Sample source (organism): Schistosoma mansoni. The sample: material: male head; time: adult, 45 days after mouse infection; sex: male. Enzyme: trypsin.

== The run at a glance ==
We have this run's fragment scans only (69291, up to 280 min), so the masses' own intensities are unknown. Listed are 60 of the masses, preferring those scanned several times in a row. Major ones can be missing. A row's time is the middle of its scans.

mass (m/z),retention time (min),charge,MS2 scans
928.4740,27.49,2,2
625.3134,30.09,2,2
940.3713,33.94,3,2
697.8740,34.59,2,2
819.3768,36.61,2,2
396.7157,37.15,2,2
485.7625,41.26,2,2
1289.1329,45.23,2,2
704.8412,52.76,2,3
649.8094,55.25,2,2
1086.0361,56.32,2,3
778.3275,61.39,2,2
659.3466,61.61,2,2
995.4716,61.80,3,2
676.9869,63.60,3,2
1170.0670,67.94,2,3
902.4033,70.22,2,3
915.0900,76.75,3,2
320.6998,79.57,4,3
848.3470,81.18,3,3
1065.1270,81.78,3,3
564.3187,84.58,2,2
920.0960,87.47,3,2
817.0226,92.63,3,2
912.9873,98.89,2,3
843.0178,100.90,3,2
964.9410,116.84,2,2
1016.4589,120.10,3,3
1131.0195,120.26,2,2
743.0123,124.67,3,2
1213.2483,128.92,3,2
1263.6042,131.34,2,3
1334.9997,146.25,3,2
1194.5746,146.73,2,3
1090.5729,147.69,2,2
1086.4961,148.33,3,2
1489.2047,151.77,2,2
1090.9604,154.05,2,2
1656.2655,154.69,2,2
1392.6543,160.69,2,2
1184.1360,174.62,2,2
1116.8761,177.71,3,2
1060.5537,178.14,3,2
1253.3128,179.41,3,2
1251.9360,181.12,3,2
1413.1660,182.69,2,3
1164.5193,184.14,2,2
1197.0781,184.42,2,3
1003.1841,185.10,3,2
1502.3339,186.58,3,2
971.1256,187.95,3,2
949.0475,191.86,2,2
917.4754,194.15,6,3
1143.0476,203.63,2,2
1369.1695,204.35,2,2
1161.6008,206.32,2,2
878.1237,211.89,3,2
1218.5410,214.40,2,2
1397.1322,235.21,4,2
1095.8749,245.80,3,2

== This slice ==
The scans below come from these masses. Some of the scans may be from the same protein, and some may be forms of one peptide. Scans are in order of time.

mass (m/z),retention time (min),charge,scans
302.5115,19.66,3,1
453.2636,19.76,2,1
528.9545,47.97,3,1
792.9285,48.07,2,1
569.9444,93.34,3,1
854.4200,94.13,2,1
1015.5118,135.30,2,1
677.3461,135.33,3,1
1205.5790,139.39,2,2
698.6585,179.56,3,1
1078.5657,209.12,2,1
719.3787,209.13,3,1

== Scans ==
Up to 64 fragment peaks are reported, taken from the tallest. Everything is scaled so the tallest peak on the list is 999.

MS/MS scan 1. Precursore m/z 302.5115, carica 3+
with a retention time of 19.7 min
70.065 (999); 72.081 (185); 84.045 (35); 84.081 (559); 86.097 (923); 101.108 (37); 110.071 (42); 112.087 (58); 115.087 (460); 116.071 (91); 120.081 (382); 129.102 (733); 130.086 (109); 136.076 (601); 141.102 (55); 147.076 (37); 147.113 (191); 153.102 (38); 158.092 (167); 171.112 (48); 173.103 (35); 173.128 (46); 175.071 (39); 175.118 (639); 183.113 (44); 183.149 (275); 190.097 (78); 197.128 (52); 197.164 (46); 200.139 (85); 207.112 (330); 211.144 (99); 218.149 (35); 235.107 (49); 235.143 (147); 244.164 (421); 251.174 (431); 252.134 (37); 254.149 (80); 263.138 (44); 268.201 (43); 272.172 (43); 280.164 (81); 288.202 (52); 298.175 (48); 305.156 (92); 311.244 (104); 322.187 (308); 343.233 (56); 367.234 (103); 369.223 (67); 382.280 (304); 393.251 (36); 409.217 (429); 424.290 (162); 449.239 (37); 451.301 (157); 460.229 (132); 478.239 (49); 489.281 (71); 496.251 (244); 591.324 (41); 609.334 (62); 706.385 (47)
Putative peptide: AKPLSSFR (0.98)
Source protein: Fimbrin, putative (A0A3Q0KEJ8)
Fragment annotation:
| m/z | ion |
|---|---|
| 70.065 | imm. P |
| 84.081 | imm. K-NH3 |
| 86.097 | imm. L/I |
| 101.108 | imm. K |
| 112.087 | imm. R-NH3 |
| 120.081 | imm. F |
| 147.076 | int(SS-CO) |
| 158.092 | y_1-NH3 |
| 175.071 | int(SS) |
| 175.118 | y_1 |
| 183.113 | b_2-NH3 |
| 183.149 | int(PL-CO) |
| 197.128 | b_4-NH3++ |
| 200.139 | b_2 |
| 207.112 | int(SF-CO) |
| 211.144 | int(PL) |
| 235.107 | int(SF) |
| 280.164 | b_3-NH3 |
| 298.175 | int(PLS) |
| 322.187 | y_2 |
| 393.251 | b_4-NH3 |
| 409.217 | y_3 |
| 478.239 | y_4-H2O |
| 496.251 | y_4 |
| 591.324 | y_5-H2O |
| 609.334 | y_5 |
| 706.385 | y_6 |

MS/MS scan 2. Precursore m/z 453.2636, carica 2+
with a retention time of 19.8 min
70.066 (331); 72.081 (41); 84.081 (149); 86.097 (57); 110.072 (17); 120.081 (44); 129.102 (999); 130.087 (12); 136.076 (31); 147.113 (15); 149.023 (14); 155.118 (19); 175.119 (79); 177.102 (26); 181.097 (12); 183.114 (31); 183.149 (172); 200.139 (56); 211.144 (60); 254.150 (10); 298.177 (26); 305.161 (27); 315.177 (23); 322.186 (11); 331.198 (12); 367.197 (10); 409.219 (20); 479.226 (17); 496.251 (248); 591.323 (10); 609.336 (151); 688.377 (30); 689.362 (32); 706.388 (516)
Same neutral mass as scan 1, in a different charge state and at about the same time. Shared peaks include that scan's b_2, y_1, y_2, y_3, y_4, y_5 and y_6.
Putative peptide: AKPLSSFR (0.99)
Source protein: Fimbrin, putative (A0A3Q0KEJ8)
Fragment annotation:
| m/z | ion |
|---|---|
| 70.066 | imm. P |
| 84.081 | imm. K-NH3 |
| 86.097 | imm. L/I |
| 120.081 | imm. F |
| 175.119 | y_1 |
| 183.114 | b_2-NH3 |
| 183.149 | int(PL-CO) |
| 200.139 | b_2 |
| 211.144 | int(PL) |
| 298.177 | int(PLS) |
| 305.161 | y_2-NH3 |
| 322.186 | y_2 |
| 409.219 | y_3 |
| 479.226 | y_4-NH3 |
| 496.251 | y_4 |
| 591.323 | y_5-H2O |
| 609.336 | y_5 |
| 688.377 | y_6-H2O |
| 689.362 | y_6-NH3 |
| 706.388 | y_6 |

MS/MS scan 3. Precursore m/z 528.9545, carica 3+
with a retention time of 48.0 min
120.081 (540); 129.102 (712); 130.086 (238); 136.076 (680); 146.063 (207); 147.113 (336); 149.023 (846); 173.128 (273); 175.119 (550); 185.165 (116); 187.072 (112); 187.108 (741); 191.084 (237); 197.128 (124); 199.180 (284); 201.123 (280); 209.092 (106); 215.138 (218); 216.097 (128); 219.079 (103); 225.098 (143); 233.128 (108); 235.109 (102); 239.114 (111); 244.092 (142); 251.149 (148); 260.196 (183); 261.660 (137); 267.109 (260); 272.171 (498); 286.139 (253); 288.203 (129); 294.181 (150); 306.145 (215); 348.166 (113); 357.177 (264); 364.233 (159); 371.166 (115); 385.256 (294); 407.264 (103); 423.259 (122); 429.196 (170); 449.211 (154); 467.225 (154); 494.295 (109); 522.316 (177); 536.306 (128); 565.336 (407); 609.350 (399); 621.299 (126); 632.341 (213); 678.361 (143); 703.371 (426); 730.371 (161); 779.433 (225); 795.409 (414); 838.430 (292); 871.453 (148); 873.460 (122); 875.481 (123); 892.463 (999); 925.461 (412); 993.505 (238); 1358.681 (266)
Putative peptide: LLHEVTPGESHIPR (0.99)
Source protein: Fimbrin, putative (A0A3Q0KEJ8)
Fragment annotation:
| m/z | ion |
|---|---|
| 175.119 | y_1 |
| 199.180 | a_2 |
| 261.660 | y_4++ |
| 272.171 | y_2 |
| 364.233 | b_3 |
| 385.256 | y_3 |
| 467.225 | int(HEVT) |
| 522.316 | y_4 |
| 609.350 | y_5 |
| 621.299 | int(PGESHI) |
| 795.409 | y_7 |
| 892.463 | y_8 |
| 993.505 | y_9 |
| 1358.681 | y_12 |
Another precursor seems to contribute: MSGSGTELFK (2+), giving y_1 147.113, b_2 219.079, y_2 294.181, y_3 407.264, y_4 536.306, y_8 838.430, y_9 925.461

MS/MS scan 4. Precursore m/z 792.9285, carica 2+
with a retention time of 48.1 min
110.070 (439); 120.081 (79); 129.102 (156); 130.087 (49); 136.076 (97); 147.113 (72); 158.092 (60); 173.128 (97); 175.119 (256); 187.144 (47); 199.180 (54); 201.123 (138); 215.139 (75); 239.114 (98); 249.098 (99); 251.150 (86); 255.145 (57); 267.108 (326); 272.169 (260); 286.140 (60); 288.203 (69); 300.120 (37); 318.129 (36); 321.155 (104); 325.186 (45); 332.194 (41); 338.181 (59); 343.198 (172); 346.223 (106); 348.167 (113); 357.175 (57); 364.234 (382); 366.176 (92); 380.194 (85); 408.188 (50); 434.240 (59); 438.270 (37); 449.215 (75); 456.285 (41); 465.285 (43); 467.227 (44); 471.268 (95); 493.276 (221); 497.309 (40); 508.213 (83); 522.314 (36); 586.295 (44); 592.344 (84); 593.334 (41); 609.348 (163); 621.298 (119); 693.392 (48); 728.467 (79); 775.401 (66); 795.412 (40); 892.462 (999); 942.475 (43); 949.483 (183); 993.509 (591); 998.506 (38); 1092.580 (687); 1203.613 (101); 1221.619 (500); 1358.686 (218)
The same neutral mass as scan 3, in a different charge state and at about the same time. Recurring here: that scan's y_1, y_2, y_4, y_5, y_7, y_8, y_9 and y_12.
Putative peptide: LLHEVTPGESHIPR (0.99)
Source protein: Fimbrin, putative (A0A3Q0KEJ8)
Fragment annotation:
| m/z | ion |
|---|---|
| 110.070 | imm. H |
| 158.092 | y_1-NH3 |
| 173.128 | int(VT-CO) |
| 175.119 | y_1 |
| 199.180 | a_2 |
| 201.123 | int(VT) |
| 239.114 | int(HE-CO) |
| 249.098 | int(HE-H2O) |
| 251.150 | int(LH) |
| 255.145 | y_2-NH3 |
| 267.108 | int(HE) |
| 272.169 | y_2 |
| 338.181 | int(SHI) |
| 346.223 | b_3-H2O |
| 348.167 | int(HEV-H2O) |
| 364.234 | b_3 |
| 366.176 | int(HEV) |
| 380.194 | int(LHE) |
| 467.227 | int(HEVT) |
| 493.276 | b_4 |
| 508.213 | int(PGESH) |
| 522.314 | y_4 |
| 592.344 | b_5 |
| 609.348 | y_5 |
| 621.298 | int(PGESHI) |
| 693.392 | b_6 |
| 795.412 | y_7 |
| 892.462 | y_8 |
| 993.509 | y_9 |
| 1092.580 | y_10 |
| 1203.613 | y_11-H2O |
| 1221.619 | y_11 |
| 1358.686 | y_12 |

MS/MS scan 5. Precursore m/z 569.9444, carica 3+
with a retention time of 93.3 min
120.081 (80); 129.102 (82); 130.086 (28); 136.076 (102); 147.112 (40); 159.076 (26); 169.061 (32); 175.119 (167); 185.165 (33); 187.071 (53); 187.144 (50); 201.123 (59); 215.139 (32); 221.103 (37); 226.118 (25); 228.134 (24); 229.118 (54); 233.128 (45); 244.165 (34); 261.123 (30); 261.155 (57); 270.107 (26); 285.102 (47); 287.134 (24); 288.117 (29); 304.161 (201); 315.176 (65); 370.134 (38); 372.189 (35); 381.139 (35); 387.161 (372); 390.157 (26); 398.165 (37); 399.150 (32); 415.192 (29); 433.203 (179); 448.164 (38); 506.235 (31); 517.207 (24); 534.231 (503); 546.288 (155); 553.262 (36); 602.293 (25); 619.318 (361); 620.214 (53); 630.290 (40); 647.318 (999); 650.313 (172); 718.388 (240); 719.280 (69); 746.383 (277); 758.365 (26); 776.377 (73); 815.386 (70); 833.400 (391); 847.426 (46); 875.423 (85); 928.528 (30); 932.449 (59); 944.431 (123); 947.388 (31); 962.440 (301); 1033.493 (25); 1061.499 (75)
Putative peptide: RDDFLVEGETLEER (0.99)
Source protein: Fimbrin, putative (A0A3Q0KEJ8)
Fragment annotation:
| m/z | ion |
|---|---|
| 120.081 | imm. F |
| 159.076 | int(EG-CO) |
| 169.061 | int(EG-H2O) |
| 175.119 | y_1 |
| 187.071 | int(EG) |
| 187.144 | int(TL-CO) |
| 201.123 | int(VE-CO) |
| 215.139 | int(TL) |
| 229.118 | int(VE) |
| 270.107 | int(GET-H2O) |
| 287.134 | y_2-NH3 |
| 288.117 | int(GET) |
| 304.161 | y_2 |
| 370.134 | b_3-NH3 |
| 387.161 | b_3 |
| 415.192 | y_3-H2O |
| 433.203 | y_3 |
| 506.235 | a_4 |
| 517.207 | b_4-NH3 |
| 534.231 | b_4 |
| 546.288 | y_4 |
| 619.318 | a_5 |
| 630.290 | b_5-NH3 |
| 647.318 | b_5 |
| 718.388 | a_6 |
| 746.383 | b_6 |
| 758.365 | y_6-H2O |
| 776.377 | y_6 |
| 815.386 | y_7-H2O |
| 833.400 | y_7 |
| 847.426 | a_7 |
| 875.423 | b_7 |
| 932.449 | b_8 |
| 944.431 | y_8-H2O |
| 962.440 | y_8 |

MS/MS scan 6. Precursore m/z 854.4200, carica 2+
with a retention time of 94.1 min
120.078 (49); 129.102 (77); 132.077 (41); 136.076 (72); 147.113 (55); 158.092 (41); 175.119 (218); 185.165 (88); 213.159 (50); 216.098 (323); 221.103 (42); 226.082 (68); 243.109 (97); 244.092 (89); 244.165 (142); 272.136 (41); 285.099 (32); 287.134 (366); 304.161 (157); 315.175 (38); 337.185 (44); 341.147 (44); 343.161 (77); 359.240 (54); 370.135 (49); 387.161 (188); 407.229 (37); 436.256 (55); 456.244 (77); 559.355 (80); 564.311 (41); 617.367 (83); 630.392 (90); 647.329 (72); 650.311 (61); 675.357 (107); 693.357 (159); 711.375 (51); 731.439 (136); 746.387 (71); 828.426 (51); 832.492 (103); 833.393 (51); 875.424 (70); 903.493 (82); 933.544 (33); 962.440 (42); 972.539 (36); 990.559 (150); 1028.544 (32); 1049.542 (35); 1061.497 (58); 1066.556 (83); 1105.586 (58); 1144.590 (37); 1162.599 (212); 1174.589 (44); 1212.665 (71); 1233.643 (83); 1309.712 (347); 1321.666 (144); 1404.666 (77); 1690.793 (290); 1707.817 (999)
Same neutral mass as scan 5, at another charge. Shared peaks include that scan's b_3, b_6, b_7, y_1, y_2, y_7 and y_8.
Putative peptide: RDDFLVEGETLEER (0.90)
Source protein: Fimbrin, putative (A0A3Q0KEJ8)
Fragment annotation:
| m/z | ion |
|---|---|
| 120.078 | imm. F |
| 158.092 | y_1-NH3 |
| 175.119 | y_1 |
| 272.136 | b_2 |
| 287.134 | y_2-NH3 |
| 304.161 | y_2 |
| 370.135 | b_3-NH3 |
| 387.161 | b_3 |
| 647.329 | y_5 |
| 746.387 | b_6 |
| 833.393 | y_7 |
| 875.424 | b_7 |
| 962.440 | y_8 |
| 1061.497 | b_9 |
| 1174.589 | y_10 |
| 1321.666 | y_11 |
| 1404.666 | b_12 |
| 1707.817 | precursor |

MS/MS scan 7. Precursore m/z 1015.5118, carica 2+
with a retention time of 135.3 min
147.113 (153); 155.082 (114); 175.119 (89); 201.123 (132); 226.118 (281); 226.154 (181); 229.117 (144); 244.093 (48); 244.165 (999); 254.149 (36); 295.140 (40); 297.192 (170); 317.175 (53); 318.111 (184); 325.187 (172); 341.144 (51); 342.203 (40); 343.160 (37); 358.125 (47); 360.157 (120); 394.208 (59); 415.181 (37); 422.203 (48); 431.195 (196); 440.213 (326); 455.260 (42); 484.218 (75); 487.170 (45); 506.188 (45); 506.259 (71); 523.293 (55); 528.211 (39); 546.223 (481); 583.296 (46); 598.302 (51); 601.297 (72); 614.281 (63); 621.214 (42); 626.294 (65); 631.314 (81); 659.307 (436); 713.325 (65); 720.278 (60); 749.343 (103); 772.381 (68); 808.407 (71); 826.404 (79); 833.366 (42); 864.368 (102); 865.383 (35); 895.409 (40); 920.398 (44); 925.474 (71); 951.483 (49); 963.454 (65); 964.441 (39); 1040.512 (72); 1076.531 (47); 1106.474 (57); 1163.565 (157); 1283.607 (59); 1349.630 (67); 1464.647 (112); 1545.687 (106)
Putative peptide: IKPGAVDWSLVDQDFDPK (0.99)
Source protein: Fimbrin, putative (A0A3Q0KEJ8)
Fragment annotation:
| m/z | ion |
|---|---|
| 147.113 | y_1 |
| 226.118 | int(PGA) |
| 226.154 | y_2-H2O |
| 244.165 | y_2 |
| 325.187 | int(PGAV) |
| 343.160 | int(VDQ) |
| 360.157 | int(FDP) |
| 440.213 | int(PGAVD) |
| 506.188 | int(DQDF) |
| 506.259 | y_4 |
| 626.294 | int(PGAVDW) |
| 749.343 | y_6 |
| 864.368 | y_7 |
| 963.454 | y_8 |
| 1076.531 | y_9 |
| 1163.565 | y_10 |
| 1349.630 | y_11 |
| 1464.647 | y_12 |

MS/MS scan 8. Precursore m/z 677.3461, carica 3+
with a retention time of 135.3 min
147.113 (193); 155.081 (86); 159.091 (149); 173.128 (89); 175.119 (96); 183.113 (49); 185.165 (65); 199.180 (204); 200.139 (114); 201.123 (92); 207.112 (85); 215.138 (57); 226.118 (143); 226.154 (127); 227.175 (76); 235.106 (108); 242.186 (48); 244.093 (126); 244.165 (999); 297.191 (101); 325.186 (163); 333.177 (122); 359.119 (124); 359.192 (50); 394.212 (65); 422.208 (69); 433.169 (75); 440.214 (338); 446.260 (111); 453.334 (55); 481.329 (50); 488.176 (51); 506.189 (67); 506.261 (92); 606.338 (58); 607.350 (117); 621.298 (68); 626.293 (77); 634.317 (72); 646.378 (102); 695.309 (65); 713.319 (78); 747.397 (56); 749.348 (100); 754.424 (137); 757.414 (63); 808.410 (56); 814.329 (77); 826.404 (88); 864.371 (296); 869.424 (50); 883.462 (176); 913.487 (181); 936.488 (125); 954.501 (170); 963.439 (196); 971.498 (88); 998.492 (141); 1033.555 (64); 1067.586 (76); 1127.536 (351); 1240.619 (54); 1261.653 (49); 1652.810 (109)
Same neutral mass as scan 7, at another charge and at about the same time. Recurring here: that scan's y_1, y_2, y_4, y_6, y_7 and y_8.
Putative peptide: IKPGAVDWSLVDQDFDPK (0.98)
Source protein: Fimbrin, putative (A0A3Q0KEJ8)
Fragment annotation:
| m/z | ion |
|---|---|
| 147.113 | y_1 |
| 159.091 | imm. W |
| 226.118 | int(PGA) |
| 226.154 | y_2-H2O |
| 242.186 | b_2 |
| 244.165 | y_2 |
| 325.186 | int(PGAV) |
| 359.119 | int(DQD) |
| 359.192 | y_3 |
| 440.214 | int(PGAVD) |
| 506.189 | int(DQDF) |
| 506.261 | y_4 |
| 626.293 | int(PGAVDW) |
| 749.348 | y_6 |
| 864.371 | y_7 |
| 936.488 | b_9-H2O |
| 954.501 | b_9 |
| 963.439 | y_8 |
| 1067.586 | b_10 |

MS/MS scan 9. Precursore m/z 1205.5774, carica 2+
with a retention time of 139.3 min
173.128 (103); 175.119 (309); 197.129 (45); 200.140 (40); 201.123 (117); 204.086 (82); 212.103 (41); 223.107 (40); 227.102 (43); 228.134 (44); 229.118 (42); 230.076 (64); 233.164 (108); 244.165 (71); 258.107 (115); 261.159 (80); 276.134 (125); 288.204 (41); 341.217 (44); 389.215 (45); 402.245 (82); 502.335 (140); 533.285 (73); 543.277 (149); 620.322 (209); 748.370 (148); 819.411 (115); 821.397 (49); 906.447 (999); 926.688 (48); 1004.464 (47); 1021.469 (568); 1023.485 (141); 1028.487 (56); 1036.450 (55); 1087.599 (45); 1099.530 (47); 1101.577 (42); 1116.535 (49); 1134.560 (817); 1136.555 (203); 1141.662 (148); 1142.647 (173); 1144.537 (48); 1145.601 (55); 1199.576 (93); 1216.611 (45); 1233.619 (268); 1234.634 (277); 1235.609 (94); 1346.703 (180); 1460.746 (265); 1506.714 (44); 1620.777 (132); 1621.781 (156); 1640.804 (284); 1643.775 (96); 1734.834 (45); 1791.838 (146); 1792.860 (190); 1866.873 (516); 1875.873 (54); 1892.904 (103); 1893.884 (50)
Putative peptide: LFQETGNC[Carbamidomethyl]NLVIDSAQSMNIR (0.99)
Source protein: Fimbrin, putative (A0A3Q0KEJ8)
Fragment annotation:
| m/z | ion |
|---|---|
| 175.119 | y_1 |
| 200.140 | int(NL-CO) |
| 201.123 | int(ID-CO) |
| 228.134 | int(NL) |
| 229.118 | int(ID) |
| 233.164 | a_2 |
| 258.107 | int(QE) |
| 261.159 | b_2 |
| 276.134 | int(FQ) |
| 288.204 | y_2 |
| 389.215 | b_3 |
| 402.245 | y_3 |
| 533.285 | y_4 |
| 620.322 | y_5 |
| 748.370 | y_6 |
| 819.411 | y_7 |
| 906.447 | y_8 |
| 1021.469 | y_9 |
| 1116.535 | y_10-H2O |
| 1134.560 | y_10 |
| 1216.611 | y_11-NH3 |
| 1233.619 | y_11 |
| 1346.703 | y_12 |
| 1460.746 | y_13 |
| 1620.777 | y_14 |
| 1621.781 | y_14 isotope |
| 1734.834 | y_15 |
| 1791.838 | y_16 |
| 1875.873 | y_17-NH3 |
| 1892.904 | y_17 |

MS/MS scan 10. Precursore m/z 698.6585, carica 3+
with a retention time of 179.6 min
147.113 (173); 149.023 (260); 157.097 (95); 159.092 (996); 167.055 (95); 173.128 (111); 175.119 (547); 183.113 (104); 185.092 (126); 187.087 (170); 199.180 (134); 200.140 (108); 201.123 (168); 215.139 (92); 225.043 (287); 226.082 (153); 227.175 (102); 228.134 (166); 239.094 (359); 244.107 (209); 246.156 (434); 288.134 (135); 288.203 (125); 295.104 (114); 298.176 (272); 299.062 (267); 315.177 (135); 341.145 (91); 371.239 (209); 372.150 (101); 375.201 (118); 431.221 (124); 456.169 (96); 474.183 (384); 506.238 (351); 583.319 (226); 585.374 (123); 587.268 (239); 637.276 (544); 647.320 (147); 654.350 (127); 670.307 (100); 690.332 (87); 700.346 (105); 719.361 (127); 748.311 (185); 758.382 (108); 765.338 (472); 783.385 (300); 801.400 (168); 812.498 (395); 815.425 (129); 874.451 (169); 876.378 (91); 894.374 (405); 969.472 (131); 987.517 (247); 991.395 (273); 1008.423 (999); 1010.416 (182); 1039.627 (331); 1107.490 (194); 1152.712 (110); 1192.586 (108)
Putative peptide: DDKDILTWVNEQMMEAR (0.99)
Source protein: Fimbrin, putative (A0A3Q0KEJ8)
Fragment annotation:
| m/z | ion |
|---|---|
| 159.092 | imm. W |
| 175.119 | y_1 |
| 199.180 | int(IL-CO) |
| 215.139 | int(LT) |
| 227.175 | int(IL) |
| 246.156 | y_2 |
| 288.134 | int(TW) |
| 341.145 | b_3-H2O |
| 372.150 | int(NEQ) |
| 375.201 | y_3 |
| 456.169 | b_4-H2O |
| 474.183 | b_4 |
| 506.238 | y_4 |
| 587.268 | b_5 |
| 637.276 | y_5 |
| 700.346 | b_6 |
| 748.311 | y_6-NH3 |
| 765.338 | y_6 |
| 783.385 | b_7-H2O |
| 801.400 | b_7 |
| 876.378 | y_7-H2O |
| 894.374 | y_7 |
| 969.472 | b_8-H2O |
| 991.395 | y_8-NH3 |
| 1008.423 | y_8 |
| 1107.490 | y_9 |

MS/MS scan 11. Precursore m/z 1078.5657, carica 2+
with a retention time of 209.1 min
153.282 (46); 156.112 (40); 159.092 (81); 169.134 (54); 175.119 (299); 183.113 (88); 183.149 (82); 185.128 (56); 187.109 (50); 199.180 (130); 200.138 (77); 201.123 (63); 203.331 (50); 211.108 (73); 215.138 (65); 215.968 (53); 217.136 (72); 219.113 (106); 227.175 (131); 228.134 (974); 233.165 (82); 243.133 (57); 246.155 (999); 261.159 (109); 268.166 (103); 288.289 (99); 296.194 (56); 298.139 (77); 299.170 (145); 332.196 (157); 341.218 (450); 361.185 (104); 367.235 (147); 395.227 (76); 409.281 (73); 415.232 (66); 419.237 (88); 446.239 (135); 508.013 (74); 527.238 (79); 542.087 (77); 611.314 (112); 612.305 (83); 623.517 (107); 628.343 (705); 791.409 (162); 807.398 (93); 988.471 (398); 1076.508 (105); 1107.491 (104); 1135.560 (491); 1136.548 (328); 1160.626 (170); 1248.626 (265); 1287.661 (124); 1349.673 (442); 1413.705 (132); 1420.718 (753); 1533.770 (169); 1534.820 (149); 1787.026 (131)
Putative peptide: LNLAFLATLFNM[Oxidation]YPGLDAR (0.90)
Source protein: Fimbrin, putative (A0A3Q0KEJ8)
Fragment annotation:
| m/z | ion |
|---|---|
| 175.119 | y_1 |
| 200.138 | a_2 |
| 211.108 | b_2-NH3 |
| 228.134 | b_2 |
| 246.155 | y_2 |
| 268.166 | int(PGL) |
| 299.170 | int(NLA) |
| 332.196 | int(LAF) |
| 341.218 | b_3 |
| 361.185 | y_3 |
| 395.227 | b_4-NH3 |
| 446.239 | int(NLAF) |
| 611.314 | y_6-NH3 |
| 628.343 | y_6 |
| 791.409 | y_7 |
| 1135.560 | y_10-CH4SO |
| 1413.705 | y_12 |
| 1420.718 | y_13-CH4SO |

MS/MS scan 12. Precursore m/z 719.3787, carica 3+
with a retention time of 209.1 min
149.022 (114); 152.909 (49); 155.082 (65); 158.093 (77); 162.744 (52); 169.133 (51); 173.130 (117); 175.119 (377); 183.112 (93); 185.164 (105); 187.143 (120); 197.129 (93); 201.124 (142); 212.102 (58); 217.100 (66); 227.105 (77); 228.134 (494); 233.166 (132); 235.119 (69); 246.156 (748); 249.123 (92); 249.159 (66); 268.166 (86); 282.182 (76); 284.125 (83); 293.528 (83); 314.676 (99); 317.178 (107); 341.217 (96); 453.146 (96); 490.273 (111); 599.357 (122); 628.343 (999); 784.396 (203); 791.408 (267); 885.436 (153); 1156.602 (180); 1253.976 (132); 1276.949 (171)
The same neutral mass as scan 11, in a different charge state and at about the same time. The peaks in common include that scan's b_2, b_3, y_1, y_2, y_6 and y_7.
Putative peptide: LNLAFLATLFNM[Oxidation]YPGLDAR (0.90)
Source protein: Fimbrin, putative (A0A3Q0KEJ8)
Fragment annotation:
| m/z | ion |
|---|---|
| 155.082 | int(PG) |
| 158.093 | y_1-NH3 |
| 175.119 | y_1 |
| 228.134 | b_2 |
| 246.156 | y_2 |
| 268.166 | int(PGL) |
| 314.676 | y_6++ |
| 341.217 | b_3 |
| 628.343 | y_6 |
| 791.408 | y_7 |

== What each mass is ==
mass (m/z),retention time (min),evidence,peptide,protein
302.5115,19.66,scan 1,AKPLSSFR,"Fimbrin, putative (A0A3Q0KEJ8)"
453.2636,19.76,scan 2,AKPLSSFR,"Fimbrin, putative (A0A3Q0KEJ8)"
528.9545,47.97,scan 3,LLHEVTPGESHIPR,"Fimbrin, putative (A0A3Q0KEJ8)"
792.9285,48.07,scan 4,LLHEVTPGESHIPR,"Fimbrin, putative (A0A3Q0KEJ8)"
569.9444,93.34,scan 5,RDDFLVEGETLEER,"Fimbrin, putative (A0A3Q0KEJ8)"
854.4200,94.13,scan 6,RDDFLVEGETLEER,"Fimbrin, putative (A0A3Q0KEJ8)"
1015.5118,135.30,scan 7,IKPGAVDWSLVDQDFDPK,"Fimbrin, putative (A0A3Q0KEJ8)"
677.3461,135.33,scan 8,IKPGAVDWSLVDQDFDPK,"Fimbrin, putative (A0A3Q0KEJ8)"
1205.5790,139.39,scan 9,LFQETGNC[Carbamidomethyl]NLVIDSAQSMNIR,"Fimbrin, putative (A0A3Q0KEJ8)"
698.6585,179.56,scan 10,DDKDILTWVNEQMMEAR,"Fimbrin, putative (A0A3Q0KEJ8)"
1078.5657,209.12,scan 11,LNLAFLATLFNM[Oxidation]YPGLDAR,"Fimbrin, putative (A0A3Q0KEJ8)"
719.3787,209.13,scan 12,LNLAFLATLFNM[Oxidation]YPGLDAR,"Fimbrin, putative (A0A3Q0KEJ8)"

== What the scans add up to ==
- Scans 1, 2, 3, 4, 5, 6, 7, 8, 9, 10, 11 and 12: 7 peptides of Fimbrin, putative (A0A3Q0KEJ8). These scans cover residues 362-394, 429-446, 449-469 and 501-539 of its 651 residues.